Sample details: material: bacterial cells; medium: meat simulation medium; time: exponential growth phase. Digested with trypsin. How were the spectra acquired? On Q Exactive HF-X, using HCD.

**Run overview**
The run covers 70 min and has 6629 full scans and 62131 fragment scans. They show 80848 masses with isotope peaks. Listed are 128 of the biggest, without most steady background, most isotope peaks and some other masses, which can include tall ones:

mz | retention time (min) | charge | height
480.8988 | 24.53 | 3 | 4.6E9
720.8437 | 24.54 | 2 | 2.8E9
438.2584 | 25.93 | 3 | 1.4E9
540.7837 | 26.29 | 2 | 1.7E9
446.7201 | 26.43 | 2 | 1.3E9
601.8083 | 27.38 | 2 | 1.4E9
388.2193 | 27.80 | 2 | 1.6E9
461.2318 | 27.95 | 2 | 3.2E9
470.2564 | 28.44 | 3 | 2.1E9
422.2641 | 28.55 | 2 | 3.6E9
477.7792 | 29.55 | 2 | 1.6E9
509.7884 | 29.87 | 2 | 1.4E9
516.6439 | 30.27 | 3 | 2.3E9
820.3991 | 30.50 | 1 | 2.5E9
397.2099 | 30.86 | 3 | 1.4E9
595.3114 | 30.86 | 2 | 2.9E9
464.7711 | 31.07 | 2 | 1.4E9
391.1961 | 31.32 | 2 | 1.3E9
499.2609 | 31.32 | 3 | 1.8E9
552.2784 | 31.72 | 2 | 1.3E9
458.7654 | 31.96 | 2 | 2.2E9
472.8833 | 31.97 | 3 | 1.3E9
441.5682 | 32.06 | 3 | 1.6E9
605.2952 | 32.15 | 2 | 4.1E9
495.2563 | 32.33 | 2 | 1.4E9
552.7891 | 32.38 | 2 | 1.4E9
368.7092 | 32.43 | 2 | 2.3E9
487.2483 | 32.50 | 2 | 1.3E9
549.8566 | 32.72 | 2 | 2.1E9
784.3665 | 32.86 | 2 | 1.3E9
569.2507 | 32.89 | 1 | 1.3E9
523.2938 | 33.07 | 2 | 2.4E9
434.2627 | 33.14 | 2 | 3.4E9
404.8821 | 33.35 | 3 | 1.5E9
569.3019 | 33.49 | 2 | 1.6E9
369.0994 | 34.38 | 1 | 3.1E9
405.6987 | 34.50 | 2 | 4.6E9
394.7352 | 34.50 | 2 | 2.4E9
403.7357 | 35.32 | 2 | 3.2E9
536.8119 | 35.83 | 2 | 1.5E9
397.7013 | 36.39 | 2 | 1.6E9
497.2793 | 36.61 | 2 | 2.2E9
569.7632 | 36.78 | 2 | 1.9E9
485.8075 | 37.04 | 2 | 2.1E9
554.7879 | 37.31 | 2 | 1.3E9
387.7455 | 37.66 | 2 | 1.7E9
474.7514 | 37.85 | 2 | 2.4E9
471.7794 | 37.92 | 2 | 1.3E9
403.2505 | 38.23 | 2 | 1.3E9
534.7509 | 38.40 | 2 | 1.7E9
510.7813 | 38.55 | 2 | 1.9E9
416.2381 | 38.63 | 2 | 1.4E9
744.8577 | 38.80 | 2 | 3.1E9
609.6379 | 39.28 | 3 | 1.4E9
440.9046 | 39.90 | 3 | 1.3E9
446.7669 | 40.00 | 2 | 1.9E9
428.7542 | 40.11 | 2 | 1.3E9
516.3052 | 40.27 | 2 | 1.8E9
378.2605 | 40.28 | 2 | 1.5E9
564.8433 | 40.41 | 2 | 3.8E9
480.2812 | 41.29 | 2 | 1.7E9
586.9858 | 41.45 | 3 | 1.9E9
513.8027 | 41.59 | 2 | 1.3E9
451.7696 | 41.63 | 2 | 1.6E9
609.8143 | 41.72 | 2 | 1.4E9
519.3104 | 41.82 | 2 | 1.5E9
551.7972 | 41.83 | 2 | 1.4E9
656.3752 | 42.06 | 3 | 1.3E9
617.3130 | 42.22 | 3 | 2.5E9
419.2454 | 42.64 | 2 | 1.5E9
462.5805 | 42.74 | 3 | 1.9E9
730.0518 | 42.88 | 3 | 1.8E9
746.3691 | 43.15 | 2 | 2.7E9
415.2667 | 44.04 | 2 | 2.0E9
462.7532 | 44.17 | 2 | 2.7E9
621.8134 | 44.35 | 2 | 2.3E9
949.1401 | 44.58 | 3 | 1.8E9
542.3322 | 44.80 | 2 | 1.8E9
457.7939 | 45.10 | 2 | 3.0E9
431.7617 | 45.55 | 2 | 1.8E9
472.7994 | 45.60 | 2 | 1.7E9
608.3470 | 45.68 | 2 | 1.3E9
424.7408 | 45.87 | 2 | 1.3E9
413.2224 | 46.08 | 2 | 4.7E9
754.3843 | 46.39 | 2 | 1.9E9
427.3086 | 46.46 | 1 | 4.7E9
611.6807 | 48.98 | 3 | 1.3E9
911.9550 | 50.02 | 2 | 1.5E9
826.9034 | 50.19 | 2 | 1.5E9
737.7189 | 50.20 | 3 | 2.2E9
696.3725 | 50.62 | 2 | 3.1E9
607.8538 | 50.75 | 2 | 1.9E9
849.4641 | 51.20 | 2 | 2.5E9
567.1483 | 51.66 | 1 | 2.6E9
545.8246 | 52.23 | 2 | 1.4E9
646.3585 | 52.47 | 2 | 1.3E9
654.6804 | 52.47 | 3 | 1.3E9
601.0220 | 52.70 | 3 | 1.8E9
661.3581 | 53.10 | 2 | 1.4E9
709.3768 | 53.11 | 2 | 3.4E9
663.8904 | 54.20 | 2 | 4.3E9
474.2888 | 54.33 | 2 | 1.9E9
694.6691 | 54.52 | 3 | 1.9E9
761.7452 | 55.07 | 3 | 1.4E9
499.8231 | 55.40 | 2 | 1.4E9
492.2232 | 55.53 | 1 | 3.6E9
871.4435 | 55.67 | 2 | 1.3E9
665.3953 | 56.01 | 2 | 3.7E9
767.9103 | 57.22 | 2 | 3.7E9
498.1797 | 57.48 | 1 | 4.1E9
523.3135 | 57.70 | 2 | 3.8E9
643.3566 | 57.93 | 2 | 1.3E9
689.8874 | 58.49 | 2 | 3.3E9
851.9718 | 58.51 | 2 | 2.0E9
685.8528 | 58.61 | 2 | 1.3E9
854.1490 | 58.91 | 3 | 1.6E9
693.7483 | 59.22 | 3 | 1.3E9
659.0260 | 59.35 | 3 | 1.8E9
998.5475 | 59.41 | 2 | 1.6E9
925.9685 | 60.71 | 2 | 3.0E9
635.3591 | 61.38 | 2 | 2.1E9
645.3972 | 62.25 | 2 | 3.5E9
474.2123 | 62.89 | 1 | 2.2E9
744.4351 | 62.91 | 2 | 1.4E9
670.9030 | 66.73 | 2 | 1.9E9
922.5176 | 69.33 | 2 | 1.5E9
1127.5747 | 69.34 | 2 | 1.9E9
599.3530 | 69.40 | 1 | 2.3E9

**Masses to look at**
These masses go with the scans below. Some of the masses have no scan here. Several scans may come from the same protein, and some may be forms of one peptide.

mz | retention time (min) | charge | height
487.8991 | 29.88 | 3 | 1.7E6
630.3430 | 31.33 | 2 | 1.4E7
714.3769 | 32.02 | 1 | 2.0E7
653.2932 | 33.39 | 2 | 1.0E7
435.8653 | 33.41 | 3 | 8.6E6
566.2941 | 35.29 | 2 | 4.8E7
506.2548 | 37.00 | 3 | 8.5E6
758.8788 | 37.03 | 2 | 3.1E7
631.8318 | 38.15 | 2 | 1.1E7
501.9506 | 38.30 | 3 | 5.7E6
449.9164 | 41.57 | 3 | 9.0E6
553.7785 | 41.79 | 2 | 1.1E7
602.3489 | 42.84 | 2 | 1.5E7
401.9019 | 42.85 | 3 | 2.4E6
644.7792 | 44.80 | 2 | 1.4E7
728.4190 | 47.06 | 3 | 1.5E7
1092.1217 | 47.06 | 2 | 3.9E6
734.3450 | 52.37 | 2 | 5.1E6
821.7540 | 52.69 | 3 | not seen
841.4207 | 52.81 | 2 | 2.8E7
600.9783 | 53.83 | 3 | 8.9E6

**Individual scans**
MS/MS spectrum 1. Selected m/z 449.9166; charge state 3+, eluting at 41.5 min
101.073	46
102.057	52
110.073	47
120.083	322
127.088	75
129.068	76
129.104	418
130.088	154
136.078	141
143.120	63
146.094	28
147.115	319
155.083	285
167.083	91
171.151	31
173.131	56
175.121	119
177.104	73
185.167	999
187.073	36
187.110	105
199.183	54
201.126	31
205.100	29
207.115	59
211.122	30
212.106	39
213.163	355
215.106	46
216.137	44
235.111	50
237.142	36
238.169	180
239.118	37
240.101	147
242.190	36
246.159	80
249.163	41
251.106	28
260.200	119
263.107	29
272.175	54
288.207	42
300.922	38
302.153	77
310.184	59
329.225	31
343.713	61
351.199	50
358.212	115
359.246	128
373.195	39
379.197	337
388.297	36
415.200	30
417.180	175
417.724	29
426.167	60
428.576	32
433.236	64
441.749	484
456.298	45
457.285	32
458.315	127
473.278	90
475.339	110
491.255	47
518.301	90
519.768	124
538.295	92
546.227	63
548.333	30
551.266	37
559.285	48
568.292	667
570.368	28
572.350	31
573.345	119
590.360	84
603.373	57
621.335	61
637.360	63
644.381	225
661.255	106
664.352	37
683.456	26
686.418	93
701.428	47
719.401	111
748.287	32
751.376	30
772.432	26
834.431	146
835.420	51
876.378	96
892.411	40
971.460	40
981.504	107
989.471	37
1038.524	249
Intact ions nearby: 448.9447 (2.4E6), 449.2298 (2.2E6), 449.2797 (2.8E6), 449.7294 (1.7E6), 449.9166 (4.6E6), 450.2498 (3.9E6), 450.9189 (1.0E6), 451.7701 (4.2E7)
Sequences that fit: {"VLPGFDEDSKIK": 0.99}
Ion assignments: 102.06: immonium E, 120.08: immonium F, 129.10: y1-18, 130.09: y1-17, 147.12: y1, 185.17: a2, 213.16: b2, 238.17: y4^2+, 242.19: y2-18, 260.20: y2, 302.15: internal PGF, 329.23: internal SKI, 351.20: y6-18^2+, 379.20: y10^3+, 388.30: y3, 417.18: internal PGFD, 417.72: y7^2+, 491.26: y8^2+, 519.77: y9^2+, 546.23: internal PGFDE, 559.29: y10-18^2+, 568.29: y10^2+, 572.35: y5-18, 590.36: y5, 661.26: internal PGFDED, 719.40: y6, 834.43: y7, 981.50: y8, 1038.52: y9

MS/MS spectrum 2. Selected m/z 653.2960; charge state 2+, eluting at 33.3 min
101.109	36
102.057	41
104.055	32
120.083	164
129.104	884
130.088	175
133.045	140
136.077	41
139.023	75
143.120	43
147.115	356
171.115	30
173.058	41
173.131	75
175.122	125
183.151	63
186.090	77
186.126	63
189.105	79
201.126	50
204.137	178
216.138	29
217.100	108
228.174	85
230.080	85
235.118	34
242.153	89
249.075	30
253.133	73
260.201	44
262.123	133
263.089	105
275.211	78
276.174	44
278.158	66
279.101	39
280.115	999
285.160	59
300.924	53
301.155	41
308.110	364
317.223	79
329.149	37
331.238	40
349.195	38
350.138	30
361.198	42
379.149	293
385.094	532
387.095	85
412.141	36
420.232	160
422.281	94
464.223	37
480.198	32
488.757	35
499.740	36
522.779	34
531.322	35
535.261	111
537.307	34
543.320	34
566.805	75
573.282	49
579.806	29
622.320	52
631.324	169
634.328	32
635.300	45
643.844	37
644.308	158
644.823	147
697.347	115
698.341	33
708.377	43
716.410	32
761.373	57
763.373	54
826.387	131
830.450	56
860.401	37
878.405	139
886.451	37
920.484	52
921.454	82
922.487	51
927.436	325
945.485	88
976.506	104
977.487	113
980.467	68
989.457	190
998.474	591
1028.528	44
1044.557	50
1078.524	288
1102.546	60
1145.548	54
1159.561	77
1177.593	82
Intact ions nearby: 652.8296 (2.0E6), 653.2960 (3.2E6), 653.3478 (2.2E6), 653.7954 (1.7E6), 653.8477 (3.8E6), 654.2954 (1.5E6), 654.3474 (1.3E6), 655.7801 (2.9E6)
Sequences that fit: {"C[Carbamidomethyl]FATEC[Carbamidomethyl]DFKK": 0.99}
Ion assignments: 101.11: immonium K, 102.06: immonium E, 120.08: immonium F, 129.10: y1-18, 130.09: y1-17, 133.05: a1, 147.12: y1, 275.21: y2, 280.12: a2, 308.11: b2, 379.15: b3, 422.28: y3, 464.22: y7^2+, 480.20: b4, 499.74: y8^2+, 537.31: y4, 573.28: y9^2+, 697.35: y5, 826.39: y6, 927.44: y7, 980.47: y8-18, 998.47: y8, 1145.55: y9

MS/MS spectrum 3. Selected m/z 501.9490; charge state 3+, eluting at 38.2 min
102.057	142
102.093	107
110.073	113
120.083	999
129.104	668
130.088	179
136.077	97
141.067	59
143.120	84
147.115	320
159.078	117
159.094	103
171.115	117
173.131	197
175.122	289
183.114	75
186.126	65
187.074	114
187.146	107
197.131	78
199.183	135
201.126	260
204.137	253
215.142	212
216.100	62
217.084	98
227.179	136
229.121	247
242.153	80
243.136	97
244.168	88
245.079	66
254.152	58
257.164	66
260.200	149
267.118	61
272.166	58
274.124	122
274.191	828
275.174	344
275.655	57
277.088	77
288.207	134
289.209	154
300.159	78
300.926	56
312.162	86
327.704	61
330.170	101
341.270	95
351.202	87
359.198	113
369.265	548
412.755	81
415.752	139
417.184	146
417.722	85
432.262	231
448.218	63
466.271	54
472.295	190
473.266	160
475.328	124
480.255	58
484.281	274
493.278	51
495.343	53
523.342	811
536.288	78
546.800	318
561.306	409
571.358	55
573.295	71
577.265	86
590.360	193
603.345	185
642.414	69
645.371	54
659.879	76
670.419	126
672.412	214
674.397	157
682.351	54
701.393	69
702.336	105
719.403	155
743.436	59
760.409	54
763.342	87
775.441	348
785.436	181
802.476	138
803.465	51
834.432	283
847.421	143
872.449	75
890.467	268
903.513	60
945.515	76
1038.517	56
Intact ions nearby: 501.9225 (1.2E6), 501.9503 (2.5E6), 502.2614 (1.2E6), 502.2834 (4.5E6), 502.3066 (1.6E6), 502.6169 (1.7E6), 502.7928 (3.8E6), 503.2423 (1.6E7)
Relative to scan 1, the neutral mass is about 156.10 Da heavier. Recurring here: scan 1's y1, y2, y5, y6, y7, y7^2+ and y9. Moved by the same mass: scan 1's b2 to 369.27 (b3 here).
Sequences that fit: {"RVLPGFDEDSKIK": 0.99}
Ion assignments: 102.06: immonium E, 120.08: immonium F, 129.10: y1-18, 130.09: y1-17, 147.12: y1, 260.20: y2, 341.27: a3, 351.20: y6-18^2+, 369.27: b3, 417.18: internal PGFD, 417.72: y7^2+, 475.33: y4, 495.34: a5, 523.34: b5, 590.36: y5, 642.41: a6, 670.42: b6, 701.39: y6-18, 719.40: y6, 785.44: b7, 834.43: y7, 1038.52: y9

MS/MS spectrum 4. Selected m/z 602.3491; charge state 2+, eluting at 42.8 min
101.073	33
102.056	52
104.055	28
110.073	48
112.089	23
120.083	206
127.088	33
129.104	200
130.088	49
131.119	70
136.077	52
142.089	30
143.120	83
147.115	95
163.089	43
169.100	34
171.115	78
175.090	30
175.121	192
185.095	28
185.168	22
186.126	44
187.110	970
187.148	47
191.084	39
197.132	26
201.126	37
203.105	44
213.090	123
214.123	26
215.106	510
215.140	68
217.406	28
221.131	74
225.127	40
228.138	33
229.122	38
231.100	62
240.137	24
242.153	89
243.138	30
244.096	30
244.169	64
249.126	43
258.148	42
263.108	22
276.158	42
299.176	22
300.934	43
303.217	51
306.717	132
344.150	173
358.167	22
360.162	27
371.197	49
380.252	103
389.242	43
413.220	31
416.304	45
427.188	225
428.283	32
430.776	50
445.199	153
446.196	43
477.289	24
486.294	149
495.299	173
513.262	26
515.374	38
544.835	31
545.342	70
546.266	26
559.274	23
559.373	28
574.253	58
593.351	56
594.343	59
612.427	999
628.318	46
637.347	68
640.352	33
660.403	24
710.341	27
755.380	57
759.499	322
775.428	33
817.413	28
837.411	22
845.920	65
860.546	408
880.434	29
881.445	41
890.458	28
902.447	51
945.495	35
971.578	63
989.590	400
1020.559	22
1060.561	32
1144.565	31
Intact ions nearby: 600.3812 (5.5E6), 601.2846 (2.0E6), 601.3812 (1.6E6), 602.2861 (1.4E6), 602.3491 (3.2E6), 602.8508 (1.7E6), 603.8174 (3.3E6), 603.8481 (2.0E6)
Sequences that fit: {"DVETFPVIKR": 0.99}
Ion assignments: 102.06: immonium E, 112.09: immonium R-17, 120.08: immonium F, 175.12: y1, 187.11: a2, 197.13: internal PV, 201.13: internal VE-28, 203.11: internal ET-28, 213.09: internal ET-18, 215.11: b2, 221.13: internal TF-28, 229.12: internal VE, 231.10: internal ET, 249.13: internal TF, 303.22: y2, 306.72: y5^2+, 344.15: b3, 380.25: y6^2+, 416.30: y3, 427.19: b4-18, 430.78: y7^2+, 445.20: b4, 486.29: y8-18^2+, 495.30: y8^2+, 515.37: y4, 544.84: y9^2+, 574.25: b5-18, 612.43: y5, 759.50: y6, 860.55: y7, 971.58: y8-18, 989.59: y8

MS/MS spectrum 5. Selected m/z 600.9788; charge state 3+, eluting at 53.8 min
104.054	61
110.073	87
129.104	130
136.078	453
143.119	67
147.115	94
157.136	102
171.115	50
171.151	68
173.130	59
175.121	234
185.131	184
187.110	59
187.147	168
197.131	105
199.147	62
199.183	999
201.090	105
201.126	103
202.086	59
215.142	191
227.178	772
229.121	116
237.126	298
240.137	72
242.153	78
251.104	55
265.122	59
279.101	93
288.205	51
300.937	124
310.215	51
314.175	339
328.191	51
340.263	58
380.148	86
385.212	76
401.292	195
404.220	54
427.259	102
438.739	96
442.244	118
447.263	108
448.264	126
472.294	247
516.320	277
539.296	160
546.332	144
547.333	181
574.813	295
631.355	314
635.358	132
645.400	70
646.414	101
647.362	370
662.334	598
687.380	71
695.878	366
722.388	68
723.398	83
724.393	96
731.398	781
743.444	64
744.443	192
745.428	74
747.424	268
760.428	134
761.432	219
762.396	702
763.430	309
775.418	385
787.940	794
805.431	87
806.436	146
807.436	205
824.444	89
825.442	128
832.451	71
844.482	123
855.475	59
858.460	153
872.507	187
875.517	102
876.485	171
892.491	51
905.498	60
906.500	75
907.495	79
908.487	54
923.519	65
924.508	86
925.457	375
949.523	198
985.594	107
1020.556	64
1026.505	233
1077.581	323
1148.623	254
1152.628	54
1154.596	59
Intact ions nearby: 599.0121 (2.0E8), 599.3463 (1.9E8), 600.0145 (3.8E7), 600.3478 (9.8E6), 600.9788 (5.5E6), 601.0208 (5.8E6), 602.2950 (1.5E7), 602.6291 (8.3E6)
Sequences that fit: {"IRGDYGITYDMDILR": 0.99}
Ion assignments: 104.05: immonium M, 136.08: immonium Y, 175.12: y1, 288.21: y2, 380.15: internal TYD, 401.29: y3, 438.74: b8^2+, 442.24: b4, 516.32: y4, 647.36: y5, 662.33: b6, 747.42: a7, 762.40: y6, 775.42: b7, 858.46: b8-18, 925.46: y7, 1026.51: y8
Apparently also in the isolation window: ILIAEIAGAGEKYPLSR, charge 3, m/z 601.02; its peaks: 227.18: b2, 340.26: b3, 472.29: y4, 635.36: y5, 949.52: y8, 1020.56: y9, 1077.58: y10, 1148.62: y11

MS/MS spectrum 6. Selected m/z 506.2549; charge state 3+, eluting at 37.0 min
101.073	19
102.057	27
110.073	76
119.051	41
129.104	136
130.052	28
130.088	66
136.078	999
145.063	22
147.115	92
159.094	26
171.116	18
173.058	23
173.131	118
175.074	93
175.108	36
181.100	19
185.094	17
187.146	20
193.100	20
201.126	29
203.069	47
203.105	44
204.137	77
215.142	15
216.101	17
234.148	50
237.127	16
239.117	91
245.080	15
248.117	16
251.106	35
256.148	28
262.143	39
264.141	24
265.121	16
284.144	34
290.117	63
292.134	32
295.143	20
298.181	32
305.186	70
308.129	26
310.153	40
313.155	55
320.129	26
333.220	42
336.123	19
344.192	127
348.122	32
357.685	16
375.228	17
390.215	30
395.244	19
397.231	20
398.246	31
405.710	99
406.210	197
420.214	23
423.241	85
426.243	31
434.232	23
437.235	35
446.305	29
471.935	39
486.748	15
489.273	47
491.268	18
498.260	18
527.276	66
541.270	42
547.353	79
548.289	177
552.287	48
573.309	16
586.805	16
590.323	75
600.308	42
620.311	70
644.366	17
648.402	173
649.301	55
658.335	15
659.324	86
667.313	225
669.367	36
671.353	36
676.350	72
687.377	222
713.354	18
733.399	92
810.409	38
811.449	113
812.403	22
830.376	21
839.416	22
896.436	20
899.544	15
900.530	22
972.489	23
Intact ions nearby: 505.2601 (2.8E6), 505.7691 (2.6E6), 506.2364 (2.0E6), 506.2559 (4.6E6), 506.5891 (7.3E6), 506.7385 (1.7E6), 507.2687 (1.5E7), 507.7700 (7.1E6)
Sequences that fit: {"HTAIEDYPTNIDK": 0.99}
Ion assignments: 102.06: immonium E, 110.07: immonium H, 129.10: y1-18, 130.09: y1-17, 136.08: immonium Y, 147.12: y1, 216.10: internal TN, 239.12: b2, 245.08: internal ED, 262.14: y2, 295.14: internal PTN-18, 310.15: b3, 313.16: internal PTN, 344.19: y6^2+, 375.23: y3, 395.24: a4, 423.24: b4, 426.24: internal PTNI, 489.27: y4, 541.27: internal PTNID, 552.29: b5, 590.32: y5, 649.30: b6-18, 667.31: b6, 669.37: y6-18, 687.38: y6, 830.38: b7

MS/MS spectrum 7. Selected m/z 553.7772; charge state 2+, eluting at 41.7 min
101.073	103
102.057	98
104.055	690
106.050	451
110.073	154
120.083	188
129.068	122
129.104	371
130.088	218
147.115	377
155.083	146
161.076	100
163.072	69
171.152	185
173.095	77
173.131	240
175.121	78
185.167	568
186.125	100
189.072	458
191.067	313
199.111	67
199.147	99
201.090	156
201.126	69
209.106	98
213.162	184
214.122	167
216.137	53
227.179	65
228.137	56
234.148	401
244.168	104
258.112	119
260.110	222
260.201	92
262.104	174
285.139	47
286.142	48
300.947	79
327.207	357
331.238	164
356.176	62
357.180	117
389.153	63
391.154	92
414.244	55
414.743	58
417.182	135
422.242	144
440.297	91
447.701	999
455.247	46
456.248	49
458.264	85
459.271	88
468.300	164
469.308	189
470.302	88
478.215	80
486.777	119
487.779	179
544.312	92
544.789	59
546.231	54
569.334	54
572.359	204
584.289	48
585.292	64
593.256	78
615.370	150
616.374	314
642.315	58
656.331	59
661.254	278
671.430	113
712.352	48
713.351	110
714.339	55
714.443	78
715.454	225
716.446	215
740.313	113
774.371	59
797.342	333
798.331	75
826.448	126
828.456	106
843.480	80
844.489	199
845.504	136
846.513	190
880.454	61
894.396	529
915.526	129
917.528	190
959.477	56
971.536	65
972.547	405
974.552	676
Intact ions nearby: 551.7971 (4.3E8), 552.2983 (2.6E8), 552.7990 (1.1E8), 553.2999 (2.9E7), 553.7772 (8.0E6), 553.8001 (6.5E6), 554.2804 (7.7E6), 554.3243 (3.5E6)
Compared with scan 1, the neutral mass is about 241.19 Da lighter. Shared peaks include that scan's b2 and y1. Moved by the same mass, divided by the ion's charge: that scan's y8 to 740.31 (y6 here), y9 to 797.34 (y7 here), y10^2+ to 447.70 (y8^2+ here).
Sequences that fit: {"VLPGFDEDSK": 0.99}
Ion assignments: 102.06: immonium E, 120.08: immonium F, 129.10: y1-18, 130.09: y1-17, 147.12: y1, 185.17: a2, 213.16: b2, 216.14: y2-18, 234.15: y2, 417.18: internal PGFD, 447.70: y8^2+, 546.23: internal PGFDE, 661.25: internal PGFDED, 740.31: y6, 797.34: y7, 894.40: y8

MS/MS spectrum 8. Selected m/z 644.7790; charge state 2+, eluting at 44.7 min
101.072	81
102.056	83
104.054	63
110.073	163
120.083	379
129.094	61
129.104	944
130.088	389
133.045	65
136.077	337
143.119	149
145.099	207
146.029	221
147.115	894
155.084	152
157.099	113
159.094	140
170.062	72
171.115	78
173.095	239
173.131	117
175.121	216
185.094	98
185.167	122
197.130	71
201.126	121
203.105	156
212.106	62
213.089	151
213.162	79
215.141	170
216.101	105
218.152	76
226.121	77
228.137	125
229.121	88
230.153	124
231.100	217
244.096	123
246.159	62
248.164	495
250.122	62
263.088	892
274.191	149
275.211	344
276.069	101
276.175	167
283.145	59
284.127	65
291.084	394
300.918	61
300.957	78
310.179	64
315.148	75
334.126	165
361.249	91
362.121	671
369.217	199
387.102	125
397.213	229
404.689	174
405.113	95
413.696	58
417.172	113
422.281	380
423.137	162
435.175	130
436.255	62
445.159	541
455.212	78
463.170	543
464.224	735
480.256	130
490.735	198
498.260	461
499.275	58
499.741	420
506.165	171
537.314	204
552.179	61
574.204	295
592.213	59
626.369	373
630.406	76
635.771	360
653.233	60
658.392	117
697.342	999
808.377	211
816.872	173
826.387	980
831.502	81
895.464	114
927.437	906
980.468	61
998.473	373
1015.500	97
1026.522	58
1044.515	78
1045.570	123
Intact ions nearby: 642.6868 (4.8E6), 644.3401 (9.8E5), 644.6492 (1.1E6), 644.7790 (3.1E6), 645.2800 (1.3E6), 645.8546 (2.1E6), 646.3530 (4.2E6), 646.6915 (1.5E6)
Against scan 2, this peptide measures about 17.03 Da lighter. Shared peaks include scan 2's y3, y4, y5, y6, y7, y7^2+, y8 and y8^2+. Shifted by that mass: scan 2's b2 to 291.08, b3 to 362.12, b4 to 463.17.
Sequences that fit: {"C[Pyro-carbamidomethyl]FATEC[Carbamidomethyl]DFKK": 0.75, "something else": 0.25}
Ion assignments: 102.06: immonium E, 120.08: immonium F, 129.10: y1-18, 130.09: y1-17, 133.05: immonium C(cam), 145.10: internal AT-28, 147.12: y1, 155.08: internal AT-18, 173.10: internal AT, 203.11: internal TE-28, 213.09: internal TE-18, 231.10: internal TE, 263.09: a2, 275.21: y2, 276.07: internal C[Carbamidomethyl]D, 276.18: internal FK, 291.08: b2, 334.13: a3, 362.12: b3, 387.10: internal EC[Carbamidomethyl]D-18, 404.69: y6-18^2+, 405.11: internal EC[Carbamidomethyl]D, 413.70: y6^2+, 422.28: y3, 423.14: internal C[Carbamidomethyl]DF, 435.18: a4, 445.16: b4-18, 455.21: y7-18^2+, 463.17: b4, 464.22: y7^2+, 490.74: y8-18^2+, 499.74: y8^2+, 506.17: internal TEC[Carbamidomethyl]D, 537.31: y4, 552.18: internal EC[Carbamidomethyl]DF, 574.20: b5-18, 592.21: b5, 635.77: prec-18^2+, 697.34: y5, 808.38: y6-18, 826.39: y6, 927.44: y7, 980.47: y8-18, 998.47: y8

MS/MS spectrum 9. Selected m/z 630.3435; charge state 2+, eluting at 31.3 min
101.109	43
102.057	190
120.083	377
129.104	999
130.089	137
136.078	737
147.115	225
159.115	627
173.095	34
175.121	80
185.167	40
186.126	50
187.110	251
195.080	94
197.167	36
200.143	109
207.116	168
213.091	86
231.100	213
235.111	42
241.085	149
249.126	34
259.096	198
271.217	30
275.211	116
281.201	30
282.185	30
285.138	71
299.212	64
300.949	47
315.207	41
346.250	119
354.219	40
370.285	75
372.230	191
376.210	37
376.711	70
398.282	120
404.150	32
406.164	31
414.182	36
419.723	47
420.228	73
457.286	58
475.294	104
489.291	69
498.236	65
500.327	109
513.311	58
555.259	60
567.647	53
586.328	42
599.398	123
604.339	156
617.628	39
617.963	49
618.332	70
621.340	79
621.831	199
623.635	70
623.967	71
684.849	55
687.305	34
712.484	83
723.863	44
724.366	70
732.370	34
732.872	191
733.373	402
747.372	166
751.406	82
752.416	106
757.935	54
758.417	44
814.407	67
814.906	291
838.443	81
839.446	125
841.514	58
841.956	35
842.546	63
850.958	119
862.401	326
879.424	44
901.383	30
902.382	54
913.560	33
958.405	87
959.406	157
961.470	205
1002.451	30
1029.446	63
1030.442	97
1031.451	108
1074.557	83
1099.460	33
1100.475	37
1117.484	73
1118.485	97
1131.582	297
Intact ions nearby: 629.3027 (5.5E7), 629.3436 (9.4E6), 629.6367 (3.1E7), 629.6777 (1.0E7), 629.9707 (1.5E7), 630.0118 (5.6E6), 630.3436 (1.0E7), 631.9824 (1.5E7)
Sequences that fit: {"KGLVDEETVNR": 0.99}
Ion assignments: 101.11: a1, 102.06: immonium E, 175.12: y1, 186.13: b2, 271.22: a3, 281.20: b3-18, 282.19: b3-17, 299.21: b3, 370.29: a4, 398.28: b4, 513.31: b5, 618.33: y5, 621.34: prec-18^2+, 621.83: prec-17^2+, 747.37: y6, 862.40: y7, 961.47: y8, 1074.56: y9, 1131.58: y10
Apparently also in the isolation window: EEYPREDGASFEEAKK, charge 3, m/z 628.97; its peaks: 147.12: y1, 259.10: b2, 275.21: y2, 346.25: y3, 475.29: y4, 604.34: y5, 751.41: y6, 838.44: y7

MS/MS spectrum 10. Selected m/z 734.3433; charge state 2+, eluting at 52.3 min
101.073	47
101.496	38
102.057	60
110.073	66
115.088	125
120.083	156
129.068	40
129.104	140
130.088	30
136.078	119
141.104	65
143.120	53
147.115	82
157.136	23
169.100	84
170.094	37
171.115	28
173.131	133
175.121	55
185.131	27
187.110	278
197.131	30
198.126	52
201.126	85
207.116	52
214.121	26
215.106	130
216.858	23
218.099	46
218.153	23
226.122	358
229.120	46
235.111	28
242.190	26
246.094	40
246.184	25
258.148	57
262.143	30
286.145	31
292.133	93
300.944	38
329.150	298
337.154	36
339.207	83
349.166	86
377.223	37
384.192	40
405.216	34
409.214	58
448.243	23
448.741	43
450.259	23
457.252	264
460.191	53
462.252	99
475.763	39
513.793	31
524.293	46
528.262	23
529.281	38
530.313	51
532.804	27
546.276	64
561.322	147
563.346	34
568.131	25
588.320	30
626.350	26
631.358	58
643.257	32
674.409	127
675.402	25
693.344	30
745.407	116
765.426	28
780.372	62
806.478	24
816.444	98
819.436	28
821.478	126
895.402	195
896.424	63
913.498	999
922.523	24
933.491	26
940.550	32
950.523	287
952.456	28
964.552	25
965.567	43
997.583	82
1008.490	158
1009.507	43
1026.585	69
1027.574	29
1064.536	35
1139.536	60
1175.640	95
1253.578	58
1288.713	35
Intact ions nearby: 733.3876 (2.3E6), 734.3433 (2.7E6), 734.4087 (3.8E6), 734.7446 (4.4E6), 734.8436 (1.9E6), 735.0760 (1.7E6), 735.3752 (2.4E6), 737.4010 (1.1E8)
Sequences that fit: {"DVNMIDSFHFDK": 0.99}
Ion assignments: 110.07: immonium H, 120.08: immonium F, 129.10: y1-18, 130.09: y1-17, 147.12: y1, 187.11: a2, 215.11: b2, 262.14: y2, 329.15: b3, 409.21: y3, 460.19: b4, 528.26: y4-18, 546.28: y4, 693.34: y5, 780.37: y6, 895.40: y7, 1008.49: y8, 1139.54: y9, 1253.58: y10
Apparently also in the isolation window: PNHIVLFEPQIPANTGNIAR, charge 3, m/z 734.41; its peaks: 175.12: y1, 349.17: b3, 462.25: b4, 530.31: y5, 561.32: b5, 631.36: y6, 674.41: b6, 745.41: y7, 816.44: y8, 821.48: b7, 913.50: y9, 950.52: b8, 1026.59: y10, 1175.64: b10, 1288.71: b11

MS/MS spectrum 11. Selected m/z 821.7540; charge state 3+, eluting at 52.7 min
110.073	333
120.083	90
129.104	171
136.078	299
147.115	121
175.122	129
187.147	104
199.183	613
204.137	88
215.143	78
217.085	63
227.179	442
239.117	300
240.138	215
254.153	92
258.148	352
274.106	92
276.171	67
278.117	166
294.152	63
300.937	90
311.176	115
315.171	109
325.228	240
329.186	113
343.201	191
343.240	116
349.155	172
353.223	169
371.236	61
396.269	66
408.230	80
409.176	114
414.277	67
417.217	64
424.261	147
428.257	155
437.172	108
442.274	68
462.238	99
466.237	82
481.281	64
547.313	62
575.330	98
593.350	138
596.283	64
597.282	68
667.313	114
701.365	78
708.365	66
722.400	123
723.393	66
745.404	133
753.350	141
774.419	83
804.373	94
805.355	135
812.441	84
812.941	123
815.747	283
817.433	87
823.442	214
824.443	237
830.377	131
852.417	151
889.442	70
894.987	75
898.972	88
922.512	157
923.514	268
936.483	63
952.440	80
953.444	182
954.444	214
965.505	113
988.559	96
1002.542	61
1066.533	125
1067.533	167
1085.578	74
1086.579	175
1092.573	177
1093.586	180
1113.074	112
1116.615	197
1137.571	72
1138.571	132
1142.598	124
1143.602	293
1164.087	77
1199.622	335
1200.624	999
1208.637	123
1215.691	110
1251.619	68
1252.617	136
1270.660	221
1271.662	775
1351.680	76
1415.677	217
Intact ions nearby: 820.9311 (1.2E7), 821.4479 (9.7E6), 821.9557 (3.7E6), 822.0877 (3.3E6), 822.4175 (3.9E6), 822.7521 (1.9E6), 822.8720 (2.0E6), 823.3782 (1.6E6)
Relative to scan 6, this peptide measures about 946.50 Da heavier. Shared peaks include scan 6's b2, b6, b7 and y1. Moved by the same mass, divided by the ion's charge: scan 6's y2 to 1208.64 (y11 here), y6^2+ to 817.43 (y15^2+ here).
Sequences that fit: {"HTAIEDYPTNIDKIVSEEGFGK": 0.99}
Ion assignments: 110.07: immonium H, 120.08: immonium F, 129.10: y1-18, 136.08: immonium Y, 147.12: y1, 204.14: y2, 239.12: b2, 408.23: y4, 547.31: y10^2+, 667.31: b6, 753.35: y7, 815.75: prec-18^3+, 817.43: y15^2+, 830.38: b7, 852.42: y8, 898.97: y16^2+, 965.51: y9, 1093.59: y10, 1113.07: y20^2+, 1208.64: y11
Apparently also in the isolation window: VGTIAGGYVTEGFITR, charge 2, m/z 820.95; its peaks: 175.12: y1, 258.15: b3, 276.17: y2, 371.24: b4, 442.27: b5, 593.35: y5, 823.44: y7, 922.51: y8, 1085.58: y9, 1142.60: y10, 1199.62: y11, 1270.66: y12

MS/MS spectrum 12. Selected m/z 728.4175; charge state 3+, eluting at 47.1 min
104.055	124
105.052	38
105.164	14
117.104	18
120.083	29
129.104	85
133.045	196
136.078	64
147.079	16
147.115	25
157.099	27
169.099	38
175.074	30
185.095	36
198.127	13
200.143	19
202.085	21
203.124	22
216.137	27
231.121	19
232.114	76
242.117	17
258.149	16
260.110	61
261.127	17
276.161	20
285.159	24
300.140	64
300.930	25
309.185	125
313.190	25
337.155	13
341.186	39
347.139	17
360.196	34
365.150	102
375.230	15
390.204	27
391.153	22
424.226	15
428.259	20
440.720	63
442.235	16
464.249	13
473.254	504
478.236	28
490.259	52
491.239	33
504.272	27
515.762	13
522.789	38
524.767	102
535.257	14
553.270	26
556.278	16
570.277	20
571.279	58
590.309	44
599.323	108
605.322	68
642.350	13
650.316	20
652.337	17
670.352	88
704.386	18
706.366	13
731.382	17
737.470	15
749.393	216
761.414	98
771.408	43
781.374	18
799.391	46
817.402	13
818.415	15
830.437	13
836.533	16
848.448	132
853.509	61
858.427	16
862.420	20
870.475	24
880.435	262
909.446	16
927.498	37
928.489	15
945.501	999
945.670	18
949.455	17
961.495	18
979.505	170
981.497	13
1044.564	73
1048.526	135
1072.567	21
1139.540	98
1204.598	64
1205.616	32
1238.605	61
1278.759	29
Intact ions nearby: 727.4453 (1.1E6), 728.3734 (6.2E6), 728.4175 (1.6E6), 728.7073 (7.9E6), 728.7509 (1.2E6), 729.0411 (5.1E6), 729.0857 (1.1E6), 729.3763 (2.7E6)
Sequences that fit: {"NSYIPTTKPIVVVTAPGPGSGK": 0.90}
Ion assignments: 129.10: y1-18, 136.08: immonium Y, 147.12: y1, 202.09: b2, 337.16: a3, 347.14: b3-18, 365.15: b3, 478.24: b4, 599.32: y7, 771.41: y9, 853.51: y18^2+, 870.48: y10, 1278.76: y14
Apparently also in the isolation window: SSSKPYVMVC[Carbamidomethyl]VPSGVTEVEK, charge 3, m/z 728.37; its peaks: 175.07: b2, 276.16: y2, 375.23: y3, 390.20: b4, 504.27: y4, 605.32: y5, 749.39: b7, 761.41: y7, 848.45: y8, 880.44: b8, 945.50: y9, 979.51: b9, 1044.56: y10, 1139.54: b10, 1204.60: y11, 1238.61: b11

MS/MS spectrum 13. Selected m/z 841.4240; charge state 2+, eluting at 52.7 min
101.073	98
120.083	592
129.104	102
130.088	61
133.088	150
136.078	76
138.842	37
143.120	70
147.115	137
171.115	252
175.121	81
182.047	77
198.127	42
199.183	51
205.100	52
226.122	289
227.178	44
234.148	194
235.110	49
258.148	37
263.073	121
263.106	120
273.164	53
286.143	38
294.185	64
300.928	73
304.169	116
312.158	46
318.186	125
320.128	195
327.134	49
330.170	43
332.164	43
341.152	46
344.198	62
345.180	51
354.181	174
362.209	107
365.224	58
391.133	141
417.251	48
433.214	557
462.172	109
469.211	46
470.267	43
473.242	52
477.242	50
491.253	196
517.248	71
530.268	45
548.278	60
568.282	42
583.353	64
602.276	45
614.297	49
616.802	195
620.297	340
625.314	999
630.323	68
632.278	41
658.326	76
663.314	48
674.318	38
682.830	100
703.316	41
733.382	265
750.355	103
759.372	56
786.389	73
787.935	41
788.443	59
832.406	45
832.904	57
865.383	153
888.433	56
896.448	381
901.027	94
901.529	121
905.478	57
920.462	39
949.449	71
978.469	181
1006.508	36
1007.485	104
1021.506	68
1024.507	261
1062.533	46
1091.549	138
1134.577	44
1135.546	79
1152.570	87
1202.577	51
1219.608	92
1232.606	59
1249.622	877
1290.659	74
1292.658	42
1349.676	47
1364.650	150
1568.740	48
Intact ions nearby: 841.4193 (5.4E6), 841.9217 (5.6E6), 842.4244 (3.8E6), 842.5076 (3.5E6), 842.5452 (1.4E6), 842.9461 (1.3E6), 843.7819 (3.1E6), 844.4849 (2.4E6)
Sequences that fit: {"IGFDPQQYIEEQSK": 0.90}
Ion assignments: 101.07: immonium Q, 120.08: immonium F, 129.10: y1-18, 130.09: y1-17, 136.08: immonium Y, 143.12: a2, 147.12: y1, 171.12: b2, 198.13: internal PQ-28, 205.10: internal GF, 226.12: internal PQ, 234.15: y2, 235.11: internal FD-28, 263.11: internal FD, 318.19: b3, 320.13: internal GFD, 341.15: internal DPQ, 344.20: y3-18, 345.18: y3-17, 354.18: internal PQQ, 362.21: y3, 433.21: b4, 469.21: internal DPQQ, 473.24: y4-18, 491.25: y4, 517.25: internal PQQY, 530.27: b5, 616.80: y10-17^2+, 620.30: y5, 625.31: y10^2+, 658.33: b6, 674.32: y11-17^2+, 682.83: y11^2+, 733.38: y6, 759.37: internal PQQYIE, 786.39: b7, 832.41: prec-18^2+, 832.90: prec-17^2+, 896.45: y7, 949.45: b8, 1007.49: y8-17, 1024.51: y8, 1062.53: b9, 1135.55: y9-17, 1152.57: y9, 1232.61: y10-17, 1249.62: y10, 1364.65: y11, 1568.74: y13

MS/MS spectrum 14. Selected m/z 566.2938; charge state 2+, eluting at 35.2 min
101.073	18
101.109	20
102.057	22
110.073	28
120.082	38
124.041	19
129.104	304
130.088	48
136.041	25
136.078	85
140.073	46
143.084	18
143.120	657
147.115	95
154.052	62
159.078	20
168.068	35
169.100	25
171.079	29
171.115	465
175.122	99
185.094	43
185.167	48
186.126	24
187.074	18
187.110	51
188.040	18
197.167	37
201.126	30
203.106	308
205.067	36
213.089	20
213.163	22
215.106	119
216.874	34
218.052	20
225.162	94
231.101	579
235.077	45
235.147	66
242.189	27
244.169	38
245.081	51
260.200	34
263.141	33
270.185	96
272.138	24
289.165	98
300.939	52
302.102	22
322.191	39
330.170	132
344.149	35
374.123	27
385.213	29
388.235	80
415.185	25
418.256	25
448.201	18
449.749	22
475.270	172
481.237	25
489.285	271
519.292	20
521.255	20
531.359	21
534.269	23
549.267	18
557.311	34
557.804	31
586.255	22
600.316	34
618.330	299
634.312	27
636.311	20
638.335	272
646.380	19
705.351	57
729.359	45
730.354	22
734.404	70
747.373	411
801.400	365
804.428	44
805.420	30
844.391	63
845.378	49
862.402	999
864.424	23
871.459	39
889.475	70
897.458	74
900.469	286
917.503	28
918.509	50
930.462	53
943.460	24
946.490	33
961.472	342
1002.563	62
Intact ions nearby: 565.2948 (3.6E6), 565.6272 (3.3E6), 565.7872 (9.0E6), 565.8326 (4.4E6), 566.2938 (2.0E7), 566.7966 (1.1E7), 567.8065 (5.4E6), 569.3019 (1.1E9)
Against scan 9, the neutral mass is about 128.10 Da lighter. The peaks in common include scan 9's y1, y5, y6, y7 and y8. Shifted by that mass: scan 9's b3 to 171.12 (b2 here), b4 to 270.19 (b3 here), b5 to 385.21 (b4 here).
Sequences that fit: {"GLVDEETVNR": 0.99}
Ion assignments: 102.06: immonium E, 143.12: a2, 171.12: b2, 175.12: y1, 185.17: internal LV-28, 187.11: internal VD-28, 201.13: internal TV, 213.16: internal LV, 215.11: internal VD, 242.19: a3, 245.08: internal DE, 270.19: b3, 272.14: y2-17, 289.17: y2, 344.15: internal VDE, 374.12: internal DEE, 385.21: b4, 388.24: y3, 481.24: y8^2+, 489.29: y4, 600.32: y5-18, 618.33: y5, 729.36: y6-18, 730.35: y6-17, 747.37: y6, 844.39: y7-18, 845.38: y7-17, 862.40: y7, 943.46: y8-18, 961.47: y8
Apparently also in the isolation window: TEVYYGGVSR, charge 2, m/z 565.79; its peaks: 231.10: b2, 330.17: b3, 475.27: y5, 638.34: y6, 801.40: y7, 900.47: y8

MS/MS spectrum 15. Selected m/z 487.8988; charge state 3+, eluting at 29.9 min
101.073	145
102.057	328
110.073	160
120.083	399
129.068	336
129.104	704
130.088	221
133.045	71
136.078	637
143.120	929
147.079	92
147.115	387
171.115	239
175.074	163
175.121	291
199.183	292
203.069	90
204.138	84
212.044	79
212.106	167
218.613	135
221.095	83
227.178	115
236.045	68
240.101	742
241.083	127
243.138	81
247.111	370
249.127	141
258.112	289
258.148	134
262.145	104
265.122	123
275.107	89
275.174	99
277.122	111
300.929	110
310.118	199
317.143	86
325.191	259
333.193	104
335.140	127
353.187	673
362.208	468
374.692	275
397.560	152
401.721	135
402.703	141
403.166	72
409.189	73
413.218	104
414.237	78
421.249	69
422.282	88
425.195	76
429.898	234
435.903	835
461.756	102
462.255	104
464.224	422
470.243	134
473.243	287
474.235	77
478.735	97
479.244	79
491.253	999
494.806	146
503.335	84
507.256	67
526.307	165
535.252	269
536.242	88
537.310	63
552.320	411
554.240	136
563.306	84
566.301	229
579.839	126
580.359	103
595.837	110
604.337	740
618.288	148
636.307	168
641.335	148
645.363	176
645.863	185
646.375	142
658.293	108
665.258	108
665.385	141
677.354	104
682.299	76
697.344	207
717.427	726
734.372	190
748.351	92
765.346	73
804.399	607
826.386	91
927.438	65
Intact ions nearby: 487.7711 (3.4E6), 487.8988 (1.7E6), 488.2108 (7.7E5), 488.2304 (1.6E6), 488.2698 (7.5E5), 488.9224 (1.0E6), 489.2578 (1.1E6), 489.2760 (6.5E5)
Compared with scan 2, the neutral mass is about 156.10 Da heavier. Shared peaks include scan 2's y1, y3, y4, y5, y6, y7 and y7^2+. Moved by the same mass: that scan's b3 to 535.25 (b4 here), b4 to 636.31 (b5 here).
Sequences that fit: {"RC[Carbamidomethyl]FATEC[Carbamidomethyl]DFKK": 0.90}
Ion assignments: 102.06: immonium E, 120.08: immonium F, 129.10: y1-18, 130.09: y1-17, 133.05: immonium C(cam), 147.12: y1, 317.14: b2, 422.28: y3, 464.22: y7^2+, 507.26: a4, 535.25: b4, 537.31: y4, 618.29: b5-18, 636.31: b5, 658.29: b10^2+, 697.34: y5, 765.35: b6, 826.39: y6, 927.44: y7

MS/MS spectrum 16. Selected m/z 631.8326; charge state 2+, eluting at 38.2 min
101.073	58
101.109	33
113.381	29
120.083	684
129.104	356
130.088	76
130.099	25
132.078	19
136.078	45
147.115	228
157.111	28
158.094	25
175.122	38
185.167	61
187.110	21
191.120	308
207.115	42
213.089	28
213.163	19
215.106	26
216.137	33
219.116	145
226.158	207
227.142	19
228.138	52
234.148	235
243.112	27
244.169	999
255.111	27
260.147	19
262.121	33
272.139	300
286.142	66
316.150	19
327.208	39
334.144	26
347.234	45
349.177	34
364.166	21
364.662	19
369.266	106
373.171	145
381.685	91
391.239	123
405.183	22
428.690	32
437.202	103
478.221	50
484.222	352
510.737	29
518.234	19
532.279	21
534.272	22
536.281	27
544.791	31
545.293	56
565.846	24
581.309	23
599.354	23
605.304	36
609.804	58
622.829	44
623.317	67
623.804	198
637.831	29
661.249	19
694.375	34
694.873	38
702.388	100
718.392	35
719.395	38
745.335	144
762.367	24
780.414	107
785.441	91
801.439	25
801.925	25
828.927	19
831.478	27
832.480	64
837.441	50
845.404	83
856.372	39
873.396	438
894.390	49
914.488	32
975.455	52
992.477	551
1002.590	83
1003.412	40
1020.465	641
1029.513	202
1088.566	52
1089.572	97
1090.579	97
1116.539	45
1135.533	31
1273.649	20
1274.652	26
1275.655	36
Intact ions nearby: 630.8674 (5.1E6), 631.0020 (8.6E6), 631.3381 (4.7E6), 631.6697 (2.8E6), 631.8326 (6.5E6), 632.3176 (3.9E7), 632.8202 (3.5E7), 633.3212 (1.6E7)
Against scan 7, this peptide measures about 156.11 Da heavier. Shared peaks include that scan's y1, y2 and y8. Shifted by that mass: that scan's b2 to 369.27 (b3 here).
Sequences that fit: {"RVLPGFDEDSK": 0.99}
Ion assignments: 101.11: immonium K, 120.08: immonium F, 129.10: y1-18, 130.09: y1-17, 147.12: y1, 216.14: y2-18, 234.15: y2, 349.18: y3, 369.27: b3, 478.22: y4, 622.83: prec-18^2+, 623.32: prec-17^2+, 785.44: b7, 894.39: y8, 914.49: b8, 1029.51: b9, 1116.54: b10
Apparently also in the isolation window: MKGIILAGGSGTR, charge 2, m/z 630.87; its peaks: 175.12: y1, 260.15: b2, 534.27: y6, 605.30: y7, 718.39: y8, 831.48: y9

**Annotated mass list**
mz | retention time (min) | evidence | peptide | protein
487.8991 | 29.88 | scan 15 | RC[Carbamidomethyl]FATEC[Carbamidomethyl]DFKK | DUF1846 domain-containing protein (A0AAW9JT05)
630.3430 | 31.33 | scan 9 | KGLVDEETVNR | DUF1846 domain-containing protein (A0AAW9JT05)
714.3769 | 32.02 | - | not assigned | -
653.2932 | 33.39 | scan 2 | C[Carbamidomethyl]FATEC[Carbamidomethyl]DFKK | DUF1846 domain-containing protein (A0AAW9JT05)
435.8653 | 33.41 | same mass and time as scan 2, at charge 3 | C[Carbamidomethyl]FATEC[Carbamidomethyl]DFKK | DUF1846 domain-containing protein (A0AAW9JT05)
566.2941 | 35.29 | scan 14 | GLVDEETVNR | DUF1846 domain-containing protein (A0AAW9JT05)
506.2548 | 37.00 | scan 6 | HTAIEDYPTNIDK | DUF1846 domain-containing protein (A0AAW9JT05)
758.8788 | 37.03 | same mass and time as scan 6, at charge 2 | HTAIEDYPTNIDK | DUF1846 domain-containing protein (A0AAW9JT05)
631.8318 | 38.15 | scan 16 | RVLPGFDEDSK | DUF1846 domain-containing protein (A0AAW9JT05)
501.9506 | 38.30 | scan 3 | RVLPGFDEDSKIK | DUF1846 domain-containing protein (A0AAW9JT05)
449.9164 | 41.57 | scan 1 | VLPGFDEDSKIK | DUF1846 domain-containing protein (A0AAW9JT05)
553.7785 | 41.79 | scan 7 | VLPGFDEDSK | DUF1846 domain-containing protein (A0AAW9JT05)
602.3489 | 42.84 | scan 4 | DVETFPVIKR | DUF1846 domain-containing protein (A0AAW9JT05)
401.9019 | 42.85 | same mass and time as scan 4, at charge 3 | DVETFPVIKR | DUF1846 domain-containing protein (A0AAW9JT05)
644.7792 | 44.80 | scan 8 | C[Pyro-carbamidomethyl]FATEC[Carbamidomethyl]DFKK (uncertain) | DUF1846 domain-containing protein (A0AAW9JT05), if the peptide is right
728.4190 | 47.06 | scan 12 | NSYIPTTKPIVVVTAPGPGSGK | DUF1846 domain-containing protein (A0AAW9JT05)
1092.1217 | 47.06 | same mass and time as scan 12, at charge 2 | NSYIPTTKPIVVVTAPGPGSGK | DUF1846 domain-containing protein (A0AAW9JT05)
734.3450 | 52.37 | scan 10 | DVNMIDSFHFDK | DUF1846 domain-containing protein (A0AAW9JT05)
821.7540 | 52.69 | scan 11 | HTAIEDYPTNIDKIVSEEGFGK | DUF1846 domain-containing protein (A0AAW9JT05)
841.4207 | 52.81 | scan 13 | IGFDPQQYIEEQSK | DUF1846 domain-containing protein (A0AAW9JT05)
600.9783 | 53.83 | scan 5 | IRGDYGITYDMDILR | DUF1846 domain-containing protein (A0AAW9JT05)

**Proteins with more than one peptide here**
- Scans 1, 2, 3, 4, 5, 6, 7, 9, 10, 11, 12, 13, 14, 15 and 16: 15 peptides of DUF1846 domain-containing protein (RAK27_14905, A0AAW9JT05). These scans cover residues 4-17, 45-57, 82-96, 139-182, 232-243, 254-263 and 307-327 of its 502 residues. Scan 8 may belong here too.